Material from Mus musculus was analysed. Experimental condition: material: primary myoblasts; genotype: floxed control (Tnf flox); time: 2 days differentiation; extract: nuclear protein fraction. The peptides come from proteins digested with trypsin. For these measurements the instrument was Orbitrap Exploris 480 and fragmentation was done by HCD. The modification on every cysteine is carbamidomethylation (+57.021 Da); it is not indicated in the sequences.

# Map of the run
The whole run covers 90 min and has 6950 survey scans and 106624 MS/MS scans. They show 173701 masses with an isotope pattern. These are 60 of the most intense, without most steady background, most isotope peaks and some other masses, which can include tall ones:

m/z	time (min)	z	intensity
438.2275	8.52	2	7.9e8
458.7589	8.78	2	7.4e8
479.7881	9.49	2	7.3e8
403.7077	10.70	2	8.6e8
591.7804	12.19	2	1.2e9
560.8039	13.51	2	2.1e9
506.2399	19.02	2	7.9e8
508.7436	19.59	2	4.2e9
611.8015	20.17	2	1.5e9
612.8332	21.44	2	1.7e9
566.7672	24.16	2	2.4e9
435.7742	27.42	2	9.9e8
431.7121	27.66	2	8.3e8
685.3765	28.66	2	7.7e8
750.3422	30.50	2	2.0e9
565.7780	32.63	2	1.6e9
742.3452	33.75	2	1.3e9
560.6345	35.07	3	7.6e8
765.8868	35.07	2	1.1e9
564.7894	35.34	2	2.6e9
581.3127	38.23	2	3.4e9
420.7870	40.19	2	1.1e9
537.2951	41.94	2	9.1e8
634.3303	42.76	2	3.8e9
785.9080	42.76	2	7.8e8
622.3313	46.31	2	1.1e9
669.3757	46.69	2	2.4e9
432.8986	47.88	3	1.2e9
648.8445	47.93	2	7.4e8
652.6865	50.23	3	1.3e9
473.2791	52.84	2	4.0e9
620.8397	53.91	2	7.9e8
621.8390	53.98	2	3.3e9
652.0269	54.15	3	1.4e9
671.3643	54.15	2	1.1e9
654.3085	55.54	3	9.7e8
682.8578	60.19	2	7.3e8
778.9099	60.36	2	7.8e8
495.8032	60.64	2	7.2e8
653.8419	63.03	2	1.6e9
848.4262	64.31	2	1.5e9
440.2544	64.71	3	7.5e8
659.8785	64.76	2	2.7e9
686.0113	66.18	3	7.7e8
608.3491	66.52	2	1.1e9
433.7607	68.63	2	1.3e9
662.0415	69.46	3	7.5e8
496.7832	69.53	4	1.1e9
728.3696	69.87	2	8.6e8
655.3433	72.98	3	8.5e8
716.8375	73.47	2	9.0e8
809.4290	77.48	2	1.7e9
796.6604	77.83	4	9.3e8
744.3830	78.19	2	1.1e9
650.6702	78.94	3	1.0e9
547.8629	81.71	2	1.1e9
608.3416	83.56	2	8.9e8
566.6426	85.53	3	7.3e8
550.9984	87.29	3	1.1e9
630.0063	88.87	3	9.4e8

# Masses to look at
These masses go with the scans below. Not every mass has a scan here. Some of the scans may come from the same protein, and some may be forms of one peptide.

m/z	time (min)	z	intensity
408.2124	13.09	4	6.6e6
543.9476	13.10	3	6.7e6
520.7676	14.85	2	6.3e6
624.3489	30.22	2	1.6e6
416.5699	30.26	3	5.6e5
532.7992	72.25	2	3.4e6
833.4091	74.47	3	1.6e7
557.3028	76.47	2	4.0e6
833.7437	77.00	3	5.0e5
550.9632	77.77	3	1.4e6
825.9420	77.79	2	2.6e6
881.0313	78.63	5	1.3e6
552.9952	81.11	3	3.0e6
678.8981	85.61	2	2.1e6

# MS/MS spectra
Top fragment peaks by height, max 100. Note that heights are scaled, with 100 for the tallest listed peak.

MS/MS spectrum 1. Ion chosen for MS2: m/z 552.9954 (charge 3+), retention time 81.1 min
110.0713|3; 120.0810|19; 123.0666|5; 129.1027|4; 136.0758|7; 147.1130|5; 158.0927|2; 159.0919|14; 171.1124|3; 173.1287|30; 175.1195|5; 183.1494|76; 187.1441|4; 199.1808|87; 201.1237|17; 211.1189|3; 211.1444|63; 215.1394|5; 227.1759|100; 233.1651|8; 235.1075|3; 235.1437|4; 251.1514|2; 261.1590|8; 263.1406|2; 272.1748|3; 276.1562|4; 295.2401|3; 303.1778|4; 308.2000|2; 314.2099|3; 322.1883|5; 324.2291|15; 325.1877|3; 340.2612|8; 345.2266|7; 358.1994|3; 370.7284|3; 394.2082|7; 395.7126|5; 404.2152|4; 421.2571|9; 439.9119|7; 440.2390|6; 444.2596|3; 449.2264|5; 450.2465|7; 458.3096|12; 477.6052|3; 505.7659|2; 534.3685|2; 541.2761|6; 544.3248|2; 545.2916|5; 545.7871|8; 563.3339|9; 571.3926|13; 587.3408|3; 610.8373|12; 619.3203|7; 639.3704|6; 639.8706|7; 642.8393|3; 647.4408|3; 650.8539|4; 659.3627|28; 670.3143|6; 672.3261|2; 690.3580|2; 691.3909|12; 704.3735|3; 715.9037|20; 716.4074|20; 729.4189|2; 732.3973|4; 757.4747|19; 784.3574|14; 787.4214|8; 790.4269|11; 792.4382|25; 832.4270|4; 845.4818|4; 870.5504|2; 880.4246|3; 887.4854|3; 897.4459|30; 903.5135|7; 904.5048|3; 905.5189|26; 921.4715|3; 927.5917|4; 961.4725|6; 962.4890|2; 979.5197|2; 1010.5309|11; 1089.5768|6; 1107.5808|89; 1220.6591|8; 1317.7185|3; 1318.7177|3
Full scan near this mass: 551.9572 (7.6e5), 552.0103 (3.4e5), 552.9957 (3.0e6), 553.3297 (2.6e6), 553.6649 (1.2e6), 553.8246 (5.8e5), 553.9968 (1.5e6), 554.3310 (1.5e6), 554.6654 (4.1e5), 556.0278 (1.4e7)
Candidate: ILLPLPILNEHQEK [very strong, 99%]
From: XIAP-associated factor 1 (Xaf1, Q5NBU8)
Peak identities: b2 227.1759 | y9 1107.5808 | a2 199.1808 | int. LP-CO 183.1494 | int. LP 211.1444 | y7 897.4459 | y11(2+) 659.3627 | y12(2+)+i 716.4074 | y12(2+) 715.9037 | int. LLP 324.2291 | y6 784.3574 | y10(2+) 610.8373 | y8 1010.5309 | y9-NH3(2+) 545.7871 | b3 340.2612 | y10 1220.6591 | y11(3+) 439.9119 | y4 541.2761 | y5 670.3143 | y9-H2O 1089.5768 | y1 147.1130 | y9-H2O(2+) 545.2916 | y7(2+) 449.2264 | y1-H2O 129.1027 | y11-NH3(2+) 650.8539 | y3 404.2152 | y2 276.1562 | int. PILNEH 704.3735 | H immonium 110.0713 | y11+i 1318.7177 | y12(3+) 477.6052 | y11 1317.7185 | y7-NH3 880.4246 | y8(2+) 505.7659 | int. PLP 308.2000 | int. PLPIL 534.3685

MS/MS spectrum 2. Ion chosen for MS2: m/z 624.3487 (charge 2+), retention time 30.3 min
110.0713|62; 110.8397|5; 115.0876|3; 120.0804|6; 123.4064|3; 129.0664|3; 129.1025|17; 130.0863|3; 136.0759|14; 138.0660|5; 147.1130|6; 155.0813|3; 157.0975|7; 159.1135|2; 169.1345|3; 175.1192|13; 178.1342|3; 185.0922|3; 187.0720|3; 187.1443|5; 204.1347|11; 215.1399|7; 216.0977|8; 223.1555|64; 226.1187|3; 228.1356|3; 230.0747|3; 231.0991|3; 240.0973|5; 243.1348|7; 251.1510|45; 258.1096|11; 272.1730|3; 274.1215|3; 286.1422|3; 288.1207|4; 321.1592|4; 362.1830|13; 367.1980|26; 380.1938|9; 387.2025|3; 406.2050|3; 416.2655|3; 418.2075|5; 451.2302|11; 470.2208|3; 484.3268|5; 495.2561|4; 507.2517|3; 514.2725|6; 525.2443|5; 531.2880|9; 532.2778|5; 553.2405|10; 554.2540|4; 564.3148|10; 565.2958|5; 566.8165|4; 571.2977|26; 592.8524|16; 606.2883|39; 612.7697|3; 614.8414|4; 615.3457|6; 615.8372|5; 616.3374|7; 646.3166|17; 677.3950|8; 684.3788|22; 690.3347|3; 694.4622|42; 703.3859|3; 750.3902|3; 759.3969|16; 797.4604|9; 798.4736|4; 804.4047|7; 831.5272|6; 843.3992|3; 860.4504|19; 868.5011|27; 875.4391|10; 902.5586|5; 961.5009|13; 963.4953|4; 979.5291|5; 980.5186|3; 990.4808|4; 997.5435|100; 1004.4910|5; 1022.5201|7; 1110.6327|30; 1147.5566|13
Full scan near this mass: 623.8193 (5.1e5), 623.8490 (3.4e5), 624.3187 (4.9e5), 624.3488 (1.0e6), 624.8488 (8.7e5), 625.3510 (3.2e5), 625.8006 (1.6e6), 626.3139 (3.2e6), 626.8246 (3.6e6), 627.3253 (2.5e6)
Candidate: HIEALLGGPQGR [very strong, 99%]
From: Cysteine--tRNA ligase, cytoplasmic (Cars1, Q9ER72)
Peak identities: y10 997.5435 | a2 223.1555 | H immonium 110.0713 | b2 251.1510 | y11 1110.6327 | y9 868.5011 | y6 571.2977 | y7 684.3788 | y1 175.1192 | b3-H2O 362.1830 | b4 451.2302 | b5 564.3148 | y8 797.4604 | b3 380.1938 | b6 677.3950 | int. IE-CO 215.1399 | prec-NH3(2+)+i 616.3374 | int. IE 243.1348 | prec-H2O(2+) 615.3457 | y5 514.2725 | prec-NH3(2+) 615.8372 | y10-H2O 979.5291 | int. PQ 226.1187 | int. GP 155.0813 | y10-NH3 980.5186 | int. LGG 228.1356
Likely interfering peptide: VGETTIDLENR, 2+, precursor 623.82. Ions: b2 157.0975 | b3 286.1422 | y3 418.2075 | y4 531.2880 | y5 646.3166 | y6 759.3969 | y7 860.4504 | y8 961.5009 | y10 1147.5566

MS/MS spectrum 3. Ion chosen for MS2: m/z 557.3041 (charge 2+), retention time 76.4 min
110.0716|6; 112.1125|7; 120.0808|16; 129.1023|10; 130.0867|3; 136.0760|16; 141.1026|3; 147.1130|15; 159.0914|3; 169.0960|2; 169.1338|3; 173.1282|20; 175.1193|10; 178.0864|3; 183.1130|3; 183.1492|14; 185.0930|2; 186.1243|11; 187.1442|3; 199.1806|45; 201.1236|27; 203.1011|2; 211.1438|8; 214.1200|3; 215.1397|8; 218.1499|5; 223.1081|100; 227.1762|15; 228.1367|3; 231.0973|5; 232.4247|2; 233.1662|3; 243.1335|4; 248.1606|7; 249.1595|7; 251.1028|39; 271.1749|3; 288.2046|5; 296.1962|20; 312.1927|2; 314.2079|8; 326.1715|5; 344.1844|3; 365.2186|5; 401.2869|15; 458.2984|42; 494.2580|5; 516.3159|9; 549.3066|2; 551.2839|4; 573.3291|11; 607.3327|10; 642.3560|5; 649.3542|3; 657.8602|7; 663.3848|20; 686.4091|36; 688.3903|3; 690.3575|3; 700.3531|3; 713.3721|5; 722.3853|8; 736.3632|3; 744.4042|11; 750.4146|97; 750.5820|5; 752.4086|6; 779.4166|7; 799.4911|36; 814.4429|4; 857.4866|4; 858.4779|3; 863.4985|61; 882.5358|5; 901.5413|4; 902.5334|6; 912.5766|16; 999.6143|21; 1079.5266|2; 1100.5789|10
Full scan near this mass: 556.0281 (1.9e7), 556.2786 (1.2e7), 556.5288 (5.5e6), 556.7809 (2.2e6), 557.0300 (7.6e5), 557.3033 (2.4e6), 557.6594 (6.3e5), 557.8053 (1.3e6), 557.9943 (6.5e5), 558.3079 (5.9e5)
Candidate: SYISFDILR [very strong, 99%]
From: Cysteine--tRNA ligase, cytoplasmic (Cars1, Q9ER72)
Peak identities: a2 223.1081 | y6 750.4146 | y7 863.4985 | b2 251.1028 | y5 663.3848 | F immonium 120.0808 | Y immonium 136.0760 | y3 401.2869 | y1 175.1193 | y4 516.3159 | y2 288.2046 | y2-NH3 271.1749
Likely interfering peptide: ISIILDPLTK, 2+, precursor 556.85. Ions: y1 147.1130 | b2 201.1236 | y2 248.1606 | b3 314.2079 | y4 458.2984 | y5 573.3291 | y6 686.4091 | y7 799.4911 | y8 912.5766 | y9 999.6143

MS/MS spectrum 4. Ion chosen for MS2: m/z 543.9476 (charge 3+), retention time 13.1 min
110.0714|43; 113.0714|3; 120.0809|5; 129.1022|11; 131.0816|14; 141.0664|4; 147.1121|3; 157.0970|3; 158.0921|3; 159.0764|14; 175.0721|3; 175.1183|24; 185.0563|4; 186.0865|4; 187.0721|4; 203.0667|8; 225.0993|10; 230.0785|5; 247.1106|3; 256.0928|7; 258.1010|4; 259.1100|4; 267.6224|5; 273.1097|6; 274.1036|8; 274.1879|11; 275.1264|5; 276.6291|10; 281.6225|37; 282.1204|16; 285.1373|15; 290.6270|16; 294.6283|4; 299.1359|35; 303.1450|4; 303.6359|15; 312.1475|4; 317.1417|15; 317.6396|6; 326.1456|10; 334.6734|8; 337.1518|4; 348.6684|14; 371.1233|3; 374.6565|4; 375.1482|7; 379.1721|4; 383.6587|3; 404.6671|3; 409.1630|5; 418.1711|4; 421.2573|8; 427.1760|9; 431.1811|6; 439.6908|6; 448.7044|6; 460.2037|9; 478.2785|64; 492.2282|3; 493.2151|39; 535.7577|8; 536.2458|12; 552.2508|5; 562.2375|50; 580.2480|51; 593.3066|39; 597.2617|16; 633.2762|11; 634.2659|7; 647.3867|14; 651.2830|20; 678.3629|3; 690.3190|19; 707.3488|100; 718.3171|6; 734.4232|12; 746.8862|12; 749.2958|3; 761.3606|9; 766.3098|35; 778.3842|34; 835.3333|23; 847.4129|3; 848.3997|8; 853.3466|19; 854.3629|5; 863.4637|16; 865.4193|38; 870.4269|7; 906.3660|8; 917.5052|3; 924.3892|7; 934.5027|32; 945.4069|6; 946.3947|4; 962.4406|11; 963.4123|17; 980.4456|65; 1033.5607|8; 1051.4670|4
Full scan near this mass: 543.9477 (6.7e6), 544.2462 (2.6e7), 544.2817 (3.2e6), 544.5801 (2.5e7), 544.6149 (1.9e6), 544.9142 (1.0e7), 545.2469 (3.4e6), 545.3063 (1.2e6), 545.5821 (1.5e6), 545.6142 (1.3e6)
Candidate: HHGQHVAESPYVLR [very strong, 99%]
From: Protein O-glucosyltransferase 2 (Poglut2, Q9JHP7)
Peak identities: b5-NH3 580.2480 | H immonium 110.0714 | b5(2+) 299.1359 | y8 934.5027 | y1 175.1183 | y7 863.4637 | b5-NH3(2+) 290.6270 | b5 597.2617 | y5 647.3867 | b6(2+) 348.6684 | y6 734.4232 | y13(2+) 746.8862 | b4 460.2037 | y9 1033.5607 | b8(2+) 448.7044 | b2 275.1264 | y12(2+) 678.3629 | b9(2+) 492.2282 | y1-NH3 158.0921
Likely interfering peptide: HSGPNSADSANDGFVR, 3+, precursor 544.25. Ions: b2 225.0993 | y2 274.1879 | b3 282.1204 | b4 379.1721 | y3 421.2573 | y4 478.2785 | b5 493.2151 | y5 593.3066 | b7 651.2830 | y6 707.3488 | b8 766.3098 | y7 778.3842 | b9 853.3466 | y8 865.4193 | y9 980.4456

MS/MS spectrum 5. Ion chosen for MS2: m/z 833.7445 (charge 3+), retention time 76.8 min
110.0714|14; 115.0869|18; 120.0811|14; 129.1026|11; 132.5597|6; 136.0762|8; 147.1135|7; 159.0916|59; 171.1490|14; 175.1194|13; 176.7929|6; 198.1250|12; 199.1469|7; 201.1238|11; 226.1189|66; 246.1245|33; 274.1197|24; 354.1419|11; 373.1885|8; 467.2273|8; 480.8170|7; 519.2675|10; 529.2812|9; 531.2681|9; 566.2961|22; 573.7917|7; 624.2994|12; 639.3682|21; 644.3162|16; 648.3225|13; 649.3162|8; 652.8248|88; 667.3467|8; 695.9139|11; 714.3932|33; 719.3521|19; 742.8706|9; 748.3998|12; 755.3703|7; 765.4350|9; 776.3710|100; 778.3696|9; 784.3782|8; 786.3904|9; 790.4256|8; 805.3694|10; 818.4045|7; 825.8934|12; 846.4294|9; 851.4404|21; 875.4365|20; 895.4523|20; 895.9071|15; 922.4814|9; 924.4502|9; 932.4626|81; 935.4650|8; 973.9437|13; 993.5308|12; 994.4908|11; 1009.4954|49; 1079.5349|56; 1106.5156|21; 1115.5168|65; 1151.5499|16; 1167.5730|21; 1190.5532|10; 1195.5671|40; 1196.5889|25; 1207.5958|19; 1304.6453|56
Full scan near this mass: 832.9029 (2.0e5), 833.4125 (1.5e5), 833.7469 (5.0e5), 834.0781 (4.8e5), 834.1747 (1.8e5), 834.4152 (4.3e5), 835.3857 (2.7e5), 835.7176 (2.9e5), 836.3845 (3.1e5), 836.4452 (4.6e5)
Candidate: TN(+0.98)HLVTVEGGWPQFGVGAEICAR [strong, 95%]
From: Pyruvate dehydrogenase E1 component subunit beta, mitochondrial (Pdhb, Q9D051)
Peak identities: y7 776.3710 | y12(2+) 652.8248 | y9 932.4626 | int. PQ 226.1189 | W immonium 159.0916 | y10 1079.5349 | y12 1304.6453 | b10 1009.4954 | b11 1195.5671 | b5 566.2961 | b8 895.4523 | y8 875.4365 | y11 1207.5958 | y6 719.3521 | y12-NH3(2+) 644.3162 | F immonium 120.0811 | H immonium 110.0714 | y1 175.1194 | y5 648.3225 | int. PQ-CO 198.1250 | b7-H2O 748.3998 | int. VT 201.1238 | b3 354.1419 | y4 519.2675 | y11-NH3 1190.5532 | int. PQFGV 529.2812 | y10-H2O(2+) 531.2681 | b9-NH3 935.4650 | int. PQF 373.1885 | b4 467.2273 | b14(2+) 784.3782 | b6 667.3467

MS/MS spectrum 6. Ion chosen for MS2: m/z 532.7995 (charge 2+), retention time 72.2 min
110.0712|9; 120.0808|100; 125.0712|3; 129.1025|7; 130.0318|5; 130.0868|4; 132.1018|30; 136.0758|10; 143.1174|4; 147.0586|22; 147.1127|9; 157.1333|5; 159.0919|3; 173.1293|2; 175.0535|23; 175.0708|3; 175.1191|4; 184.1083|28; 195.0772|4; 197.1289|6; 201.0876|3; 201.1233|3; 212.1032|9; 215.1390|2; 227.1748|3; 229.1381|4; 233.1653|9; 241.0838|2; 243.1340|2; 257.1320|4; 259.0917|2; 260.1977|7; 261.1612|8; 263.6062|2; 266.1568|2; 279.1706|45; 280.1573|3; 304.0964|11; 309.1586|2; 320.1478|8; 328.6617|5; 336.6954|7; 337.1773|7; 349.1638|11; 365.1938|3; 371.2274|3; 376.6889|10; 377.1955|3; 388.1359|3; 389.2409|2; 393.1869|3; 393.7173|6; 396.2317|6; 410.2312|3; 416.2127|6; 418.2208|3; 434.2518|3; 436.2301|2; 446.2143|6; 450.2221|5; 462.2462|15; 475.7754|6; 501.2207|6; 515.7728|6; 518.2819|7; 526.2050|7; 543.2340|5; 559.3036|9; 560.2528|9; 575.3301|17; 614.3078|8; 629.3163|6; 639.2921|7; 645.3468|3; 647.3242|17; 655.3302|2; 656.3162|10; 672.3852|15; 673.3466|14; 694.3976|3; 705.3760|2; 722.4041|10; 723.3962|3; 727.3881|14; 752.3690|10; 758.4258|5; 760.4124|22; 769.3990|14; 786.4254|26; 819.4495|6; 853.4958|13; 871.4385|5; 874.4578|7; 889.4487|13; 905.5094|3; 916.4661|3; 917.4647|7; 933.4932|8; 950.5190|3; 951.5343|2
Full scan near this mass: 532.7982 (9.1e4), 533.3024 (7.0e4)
Candidate: no reliable match

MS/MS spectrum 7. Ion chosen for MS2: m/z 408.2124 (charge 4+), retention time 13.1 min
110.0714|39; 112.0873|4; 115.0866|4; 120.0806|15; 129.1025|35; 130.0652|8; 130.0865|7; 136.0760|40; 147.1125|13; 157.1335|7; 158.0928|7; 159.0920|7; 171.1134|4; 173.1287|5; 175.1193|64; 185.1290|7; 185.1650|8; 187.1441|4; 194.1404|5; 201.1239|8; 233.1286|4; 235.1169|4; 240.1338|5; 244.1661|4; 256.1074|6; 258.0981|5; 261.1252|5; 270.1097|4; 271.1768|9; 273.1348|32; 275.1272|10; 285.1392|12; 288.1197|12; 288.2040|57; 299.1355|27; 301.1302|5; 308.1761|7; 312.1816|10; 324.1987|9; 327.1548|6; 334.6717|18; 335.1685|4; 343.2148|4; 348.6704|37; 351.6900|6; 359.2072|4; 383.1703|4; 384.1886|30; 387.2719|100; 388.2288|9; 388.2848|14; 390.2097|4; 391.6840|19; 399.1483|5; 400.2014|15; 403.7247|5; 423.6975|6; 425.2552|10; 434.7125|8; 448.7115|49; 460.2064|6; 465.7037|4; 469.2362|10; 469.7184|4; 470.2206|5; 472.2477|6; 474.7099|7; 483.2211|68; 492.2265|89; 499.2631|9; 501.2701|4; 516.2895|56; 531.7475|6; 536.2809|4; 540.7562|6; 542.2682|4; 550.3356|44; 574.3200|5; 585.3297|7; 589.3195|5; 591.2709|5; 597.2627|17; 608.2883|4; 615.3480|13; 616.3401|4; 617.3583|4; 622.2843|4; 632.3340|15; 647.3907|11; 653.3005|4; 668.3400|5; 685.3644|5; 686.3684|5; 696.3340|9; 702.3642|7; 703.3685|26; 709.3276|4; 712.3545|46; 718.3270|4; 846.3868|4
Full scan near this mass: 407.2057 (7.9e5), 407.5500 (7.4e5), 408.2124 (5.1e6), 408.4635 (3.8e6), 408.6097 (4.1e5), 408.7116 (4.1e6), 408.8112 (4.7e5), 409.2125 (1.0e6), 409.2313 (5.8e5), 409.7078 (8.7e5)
The same neutral mass as scan 4, at another charge and at about the same time. Recurring here: scan 4's b4, b5, b5(2+), b6(2+), b8(2+), b9(2+), y1 and y5.
Candidate: HHGQHVAESPYVLR [very strong, 99%]
From: Protein O-glucosyltransferase 2 (Poglut2, Q9JHP7)
Peak identities: y3 387.2719 | b9(2+) 492.2265 | b9-H2O(2+) 483.2211 | y1 175.1193 | y2 288.2040 | b8(2+) 448.7115 | y4 550.3356 | Y immonium 136.0760 | H immonium 110.0714 | b6(2+) 348.6704 | b7(2+) 384.1886 | b5(2+) 299.1355 | b5 597.2627 | int. AES 288.1197 | y5 647.3907 | b2 275.1272 | y2-NH3 271.1768 | b6 696.3340 | y5(2+) 324.1987 | y1-NH3 158.0928 | b10(2+) 540.7562 | b4 460.2064 | b10-H2O(2+) 531.7475 | y3(2+) 194.1404 | a6 668.3400 | int. PY 261.1252 | int. VA 171.1134 | int. PY-CO 233.1286 | b11(2+) 622.2843 | R-NH3 immonium 112.0873 | int. AES-H2O 270.1097

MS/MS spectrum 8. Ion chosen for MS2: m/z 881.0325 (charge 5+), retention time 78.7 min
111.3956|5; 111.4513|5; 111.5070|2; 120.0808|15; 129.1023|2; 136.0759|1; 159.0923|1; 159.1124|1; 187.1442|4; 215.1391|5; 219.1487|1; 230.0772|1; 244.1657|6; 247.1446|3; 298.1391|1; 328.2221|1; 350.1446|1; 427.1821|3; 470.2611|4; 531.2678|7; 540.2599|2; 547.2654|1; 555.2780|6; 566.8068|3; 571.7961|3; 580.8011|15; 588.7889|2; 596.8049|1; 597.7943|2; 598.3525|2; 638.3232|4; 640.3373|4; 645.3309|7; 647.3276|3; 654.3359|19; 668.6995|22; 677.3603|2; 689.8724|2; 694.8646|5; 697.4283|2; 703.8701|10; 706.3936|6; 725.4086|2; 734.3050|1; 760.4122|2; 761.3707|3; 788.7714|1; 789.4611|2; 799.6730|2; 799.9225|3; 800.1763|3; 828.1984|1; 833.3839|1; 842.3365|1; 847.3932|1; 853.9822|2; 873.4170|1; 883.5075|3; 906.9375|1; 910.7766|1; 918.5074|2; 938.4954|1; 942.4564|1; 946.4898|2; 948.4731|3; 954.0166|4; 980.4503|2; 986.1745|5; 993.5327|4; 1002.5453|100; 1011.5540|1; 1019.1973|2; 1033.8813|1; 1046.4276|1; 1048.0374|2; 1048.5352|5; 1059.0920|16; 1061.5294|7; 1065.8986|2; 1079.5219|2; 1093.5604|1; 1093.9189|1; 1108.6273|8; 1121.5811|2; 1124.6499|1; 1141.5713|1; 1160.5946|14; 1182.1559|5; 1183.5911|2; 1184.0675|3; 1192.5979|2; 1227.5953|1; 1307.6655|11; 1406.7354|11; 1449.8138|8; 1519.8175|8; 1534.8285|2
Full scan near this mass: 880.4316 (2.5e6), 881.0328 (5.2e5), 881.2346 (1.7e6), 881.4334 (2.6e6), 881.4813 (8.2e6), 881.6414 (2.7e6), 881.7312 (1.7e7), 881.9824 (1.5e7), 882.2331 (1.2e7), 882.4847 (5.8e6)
Candidate: EM(+15.99)DIVVHTLSTYPELNSSIKMEVGIEDCLHIEFEYNK isolated at M+2 [weak, 40%]; else EMDIVVHTLSTYP(+15.99)ELNSSIKMEVGIEDCLHIEFEYNK isolated at M+2 [very weak, 10%]
From: Vacuolar protein sorting-associated protein 26B (Vps26b, Q8C0E2), if the peptide is right
Peak identities (top candidate): F immonium 120.0808 | y19(2+) 1184.0675 | y9 1192.5979 | y8 1079.5219 | y1-H2O 129.1023 | y8(2+) 540.2599 | y20(2+) 1227.5953 | Y immonium 136.0759 | y9(2+) 596.8049 | b10 1141.5713 | y7 942.4564

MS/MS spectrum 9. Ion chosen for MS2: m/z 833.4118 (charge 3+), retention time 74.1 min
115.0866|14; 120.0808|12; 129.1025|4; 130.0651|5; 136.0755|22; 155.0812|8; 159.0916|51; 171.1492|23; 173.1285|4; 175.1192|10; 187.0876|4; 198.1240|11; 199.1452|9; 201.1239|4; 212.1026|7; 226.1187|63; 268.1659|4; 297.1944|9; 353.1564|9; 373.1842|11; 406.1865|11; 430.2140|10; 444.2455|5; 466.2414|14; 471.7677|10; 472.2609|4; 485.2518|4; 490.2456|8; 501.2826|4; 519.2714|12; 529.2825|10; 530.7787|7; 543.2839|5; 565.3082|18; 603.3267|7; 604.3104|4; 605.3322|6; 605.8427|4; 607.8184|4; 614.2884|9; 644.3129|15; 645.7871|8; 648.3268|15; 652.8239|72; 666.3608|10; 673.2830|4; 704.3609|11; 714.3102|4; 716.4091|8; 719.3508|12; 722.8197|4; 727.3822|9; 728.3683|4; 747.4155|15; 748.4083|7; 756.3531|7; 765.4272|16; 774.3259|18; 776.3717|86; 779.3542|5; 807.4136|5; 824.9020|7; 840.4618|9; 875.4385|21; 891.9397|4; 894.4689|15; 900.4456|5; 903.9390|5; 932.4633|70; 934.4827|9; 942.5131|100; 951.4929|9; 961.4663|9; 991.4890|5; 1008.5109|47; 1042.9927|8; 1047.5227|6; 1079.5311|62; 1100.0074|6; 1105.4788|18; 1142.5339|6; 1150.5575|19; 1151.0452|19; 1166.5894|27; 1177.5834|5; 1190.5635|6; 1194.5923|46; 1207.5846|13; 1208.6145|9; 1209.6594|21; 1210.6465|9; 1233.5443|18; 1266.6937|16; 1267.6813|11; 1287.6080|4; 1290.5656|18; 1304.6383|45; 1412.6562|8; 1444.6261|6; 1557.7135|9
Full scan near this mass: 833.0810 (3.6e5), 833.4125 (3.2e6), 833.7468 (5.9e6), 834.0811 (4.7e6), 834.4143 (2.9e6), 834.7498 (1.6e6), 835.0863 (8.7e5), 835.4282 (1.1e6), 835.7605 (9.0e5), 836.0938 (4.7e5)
Compared with scan 5, this peptide measures about 1.00 Da lighter. The peaks in common include scan 5's y6, y7, y8, y9, y10, y11, y12 and y12(2+). Shifted by that mass: that scan's b4 to 466.2414, b5 to 565.3082, b6 to 666.3608, b8 to 894.4689, b10 to 1008.5109.
Candidate: TNHLVTVEGGWPQFGVGAEICAR [very strong, 99%]
From: Pyruvate dehydrogenase E1 component subunit beta, mitochondrial (Pdhb, Q9D051)
Peak identities: y7 776.3717 | y12(2+) 652.8239 | y9 932.4633 | int. PQ 226.1187 | y10 1079.5311 | W immonium 159.0916 | b10 1008.5109 | b11 1194.5923 | y12 1304.6383 | a11 1166.5894 | y8 875.4385 | b5 565.3082 | b7 765.4272 | b8 894.4689 | y12-NH3(2+) 644.3129 | b7-H2O 747.4155 | b4 466.2414 | y11 1207.5846 | F immonium 120.0808 | y6 719.3508 | y4 519.2714 | int. PQ-CO 198.1240 | y3 406.1865 | int. PQF 373.1842 | b6 666.3608 | y1 175.1192 | b3 353.1564 | b9 951.4929 | y11-NH3 1190.5635 | b10-NH3 991.4890 | y12-NH3 1287.6080 | int. VT 201.1239 | int. VT-CO 173.1285

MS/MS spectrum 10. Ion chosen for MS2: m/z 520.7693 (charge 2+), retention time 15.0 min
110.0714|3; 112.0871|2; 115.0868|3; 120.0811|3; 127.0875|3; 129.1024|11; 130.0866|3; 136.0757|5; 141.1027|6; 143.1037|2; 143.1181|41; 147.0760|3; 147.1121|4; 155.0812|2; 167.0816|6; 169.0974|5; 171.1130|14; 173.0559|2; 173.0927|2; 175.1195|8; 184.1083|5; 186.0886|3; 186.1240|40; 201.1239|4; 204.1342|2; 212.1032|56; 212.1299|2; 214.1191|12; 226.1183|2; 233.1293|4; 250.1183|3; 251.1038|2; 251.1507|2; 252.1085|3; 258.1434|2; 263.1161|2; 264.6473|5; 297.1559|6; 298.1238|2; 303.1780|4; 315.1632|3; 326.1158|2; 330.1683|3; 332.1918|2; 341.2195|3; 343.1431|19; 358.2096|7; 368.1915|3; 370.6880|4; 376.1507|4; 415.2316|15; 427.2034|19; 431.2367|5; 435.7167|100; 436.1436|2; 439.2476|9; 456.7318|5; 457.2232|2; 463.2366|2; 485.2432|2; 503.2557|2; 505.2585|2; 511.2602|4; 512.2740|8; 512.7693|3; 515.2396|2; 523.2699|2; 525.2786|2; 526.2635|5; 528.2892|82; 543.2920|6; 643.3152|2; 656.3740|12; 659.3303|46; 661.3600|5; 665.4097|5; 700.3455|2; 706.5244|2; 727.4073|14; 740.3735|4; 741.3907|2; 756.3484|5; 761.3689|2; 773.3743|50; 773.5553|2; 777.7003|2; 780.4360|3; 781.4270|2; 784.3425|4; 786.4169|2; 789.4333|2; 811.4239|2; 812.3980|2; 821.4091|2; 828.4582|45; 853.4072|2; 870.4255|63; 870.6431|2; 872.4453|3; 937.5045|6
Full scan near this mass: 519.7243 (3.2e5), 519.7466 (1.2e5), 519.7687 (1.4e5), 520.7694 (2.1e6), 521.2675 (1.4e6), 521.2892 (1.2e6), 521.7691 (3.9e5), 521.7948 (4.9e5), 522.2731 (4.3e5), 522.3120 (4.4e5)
Candidate: AVPNMPQQR [very strong, 99%]
From: a variant or close relative of Ataxin-2 (Atxn2, O70305)
Peak identities: y7(2+) 435.7167 | y4 528.2892 | y7 870.4255 | int. PN 212.1032 | y6 773.3743 | y5 659.3303 | a2 143.1181 | int. PNM 343.1431 | y7-NH3(2+) 427.2034 | b2 171.1130 | y1 175.1195 | y6-NH3 756.3484 | int. PN-CO 184.1083 | y4(2+) 264.6473 | y3 431.2367 | y2 303.1780 | y4-NH3 511.2602 | y5(2+) 330.1683 | int. PQ 226.1183 | y7-NH3 853.4072 | R-NH3 immonium 112.0871
Likely interfering peptide: NVTAIQGPGGK, 2+, precursor 521.29. Ions: y1 147.1121 | y2 204.1342 | b2 214.1191 | y4 358.2096 | y5 415.2316 | y6 543.2920 | y7 656.3740 | y8 727.4073 | y9 828.4582

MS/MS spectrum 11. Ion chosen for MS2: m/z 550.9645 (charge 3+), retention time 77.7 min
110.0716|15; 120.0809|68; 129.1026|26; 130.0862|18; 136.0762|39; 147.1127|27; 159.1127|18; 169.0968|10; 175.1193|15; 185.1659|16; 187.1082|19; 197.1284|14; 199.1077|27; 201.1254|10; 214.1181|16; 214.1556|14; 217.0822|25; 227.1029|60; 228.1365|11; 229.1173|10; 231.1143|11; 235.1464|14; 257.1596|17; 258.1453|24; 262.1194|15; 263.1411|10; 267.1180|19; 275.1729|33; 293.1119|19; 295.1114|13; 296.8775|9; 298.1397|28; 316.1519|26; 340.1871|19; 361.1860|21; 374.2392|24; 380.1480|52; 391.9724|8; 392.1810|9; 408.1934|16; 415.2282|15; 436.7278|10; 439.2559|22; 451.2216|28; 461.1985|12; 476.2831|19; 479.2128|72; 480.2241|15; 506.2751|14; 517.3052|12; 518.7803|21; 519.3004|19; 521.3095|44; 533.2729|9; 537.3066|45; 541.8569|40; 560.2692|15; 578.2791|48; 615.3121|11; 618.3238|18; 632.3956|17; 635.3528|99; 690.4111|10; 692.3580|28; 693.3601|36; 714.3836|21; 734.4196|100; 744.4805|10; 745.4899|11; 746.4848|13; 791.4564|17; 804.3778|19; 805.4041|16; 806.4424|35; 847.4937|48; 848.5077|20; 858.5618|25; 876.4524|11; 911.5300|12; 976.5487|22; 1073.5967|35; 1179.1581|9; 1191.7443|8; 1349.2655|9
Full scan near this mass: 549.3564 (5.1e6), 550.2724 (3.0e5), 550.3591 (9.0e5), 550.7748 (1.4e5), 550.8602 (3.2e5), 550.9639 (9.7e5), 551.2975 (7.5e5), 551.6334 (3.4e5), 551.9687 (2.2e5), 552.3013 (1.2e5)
Candidate: VSEYVPEIVNFVQK [very strong, 99%]
From: Cysteine--tRNA ligase, cytoplasmic (Cars1, Q9ER72)
Peak identities: y6 734.4196 | y5 635.3528 | b4 479.2128 | F immonium 120.0809 | int. PE 227.1029 | int. SEY 380.1480 | y7 847.4937 | b5 578.2791 | y9(2+) 537.3066 | y4 521.3095 | Y immonium 136.0762 | y9 1073.5967 | y2 275.1729 | a4 451.2216 | b3-H2O 298.1397 | int. PE-CO 199.1077 | y1 147.1127 | b3 316.1519 | y1-H2O 129.1026 | int. SE 217.0822 | y3 374.2392 | y2-NH3 258.1453 | y8 976.5487 | int. VPEI 439.2559 | int. VNF 361.1860 | int. PEI 340.1871 | b7 804.3778 | b2 187.1082 | int. EY 293.1119 | a2 159.1127 | y1-NH3 130.0862 | y5-NH3 618.3238 | y2-H2O 257.1596 | int. VN 214.1181 | int. NF 262.1194 | b5-H2O 560.2692 | int. YV-CO 235.1464 | int. VP 197.1284 | b4-H2O 461.1985 | int. VQ 228.1365 | b2-H2O 169.0968 | int. YV 263.1411 | int. EYV 392.1810

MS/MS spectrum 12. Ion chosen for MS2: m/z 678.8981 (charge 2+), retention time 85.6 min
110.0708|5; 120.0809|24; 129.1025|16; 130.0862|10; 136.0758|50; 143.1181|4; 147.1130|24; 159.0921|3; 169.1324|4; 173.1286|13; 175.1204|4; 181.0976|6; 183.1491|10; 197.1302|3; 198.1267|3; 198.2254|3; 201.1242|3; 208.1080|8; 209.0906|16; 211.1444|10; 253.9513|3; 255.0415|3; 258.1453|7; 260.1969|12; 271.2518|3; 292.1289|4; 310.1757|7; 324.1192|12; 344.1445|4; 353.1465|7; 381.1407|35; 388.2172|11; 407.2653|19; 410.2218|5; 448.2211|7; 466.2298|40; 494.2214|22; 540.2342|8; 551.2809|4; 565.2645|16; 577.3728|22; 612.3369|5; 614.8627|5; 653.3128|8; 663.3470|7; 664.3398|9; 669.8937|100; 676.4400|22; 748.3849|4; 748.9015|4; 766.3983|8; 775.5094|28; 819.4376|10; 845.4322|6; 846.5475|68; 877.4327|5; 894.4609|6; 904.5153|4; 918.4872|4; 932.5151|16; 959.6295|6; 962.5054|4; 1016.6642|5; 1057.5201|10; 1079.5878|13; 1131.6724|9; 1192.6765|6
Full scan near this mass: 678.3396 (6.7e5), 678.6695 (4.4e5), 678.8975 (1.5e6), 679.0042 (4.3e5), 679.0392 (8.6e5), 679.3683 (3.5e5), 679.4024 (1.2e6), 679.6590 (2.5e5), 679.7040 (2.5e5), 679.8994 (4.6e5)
Candidate: QPDGIAVVGIFLK [very strong, 99%]
From: Carbonic anhydrase 3 (Ca3, P16015)
Peak identities: prec-H2O(2+) 669.8937 | y8 846.5475 | b4-NH3 381.1407 | y7 775.5094 | F immonium 120.0809 | y1 147.1130 | y5 577.3728 | y6 676.4400 | b5-NH3 494.2214 | y3 407.2653 | b6-NH3 565.2645 | y1-H2O 129.1025 | b2-NH3 209.0906 | b10-H2O 932.5151 | b11-H2O 1079.5878 | b3-NH3 324.1192 | y2 260.1969 | b9-H2O 819.4376 | y1-NH3 130.0862 | y11 1131.6724 | b2-H2O 208.1080 | b7-H2O 663.3470 | b12-H2O 1192.6765 | y9 959.6295 | a2 198.1267

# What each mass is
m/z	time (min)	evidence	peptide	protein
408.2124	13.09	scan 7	HHGQHVAESPYVLR	Poglut2
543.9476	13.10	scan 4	HHGQHVAESPYVLR	Poglut2
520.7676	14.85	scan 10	AVPNMPQQR	a variant or close relative of Atxn2
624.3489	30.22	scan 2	HIEALLGGPQGR	Cars1
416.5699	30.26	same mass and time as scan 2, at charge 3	HIEALLGGPQGR	Cars1
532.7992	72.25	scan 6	unknown	-
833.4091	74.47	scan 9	TNHLVTVEGGWPQFGVGAEICAR	Pdhb
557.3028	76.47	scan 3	SYISFDILR	Cars1
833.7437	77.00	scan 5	TN(+0.98)HLVTVEGGWPQFGVGAEICAR	Pdhb
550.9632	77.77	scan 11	VSEYVPEIVNFVQK	Cars1
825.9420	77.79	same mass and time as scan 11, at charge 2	VSEYVPEIVNFVQK	Cars1
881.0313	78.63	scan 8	EM(+15.99)DIVVHTLSTYPELNSSIKMEVGIEDCLHIEFEYNK isolated at M+2 (only a guess)	Vps26b, if the peptide is right
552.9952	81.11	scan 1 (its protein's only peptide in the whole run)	ILLPLPILNEHQEK	Xaf1 (rests on one peptide)
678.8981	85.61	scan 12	QPDGIAVVGIFLK	Ca3

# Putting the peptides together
- Scans 2, 3 and 11: 3 peptides of Cysteine--tRNA ligase, cytoplasmic (Cars1, Q9ER72). These scans cover residues 72-83, 153-161 and 324-337 of its 831 residues.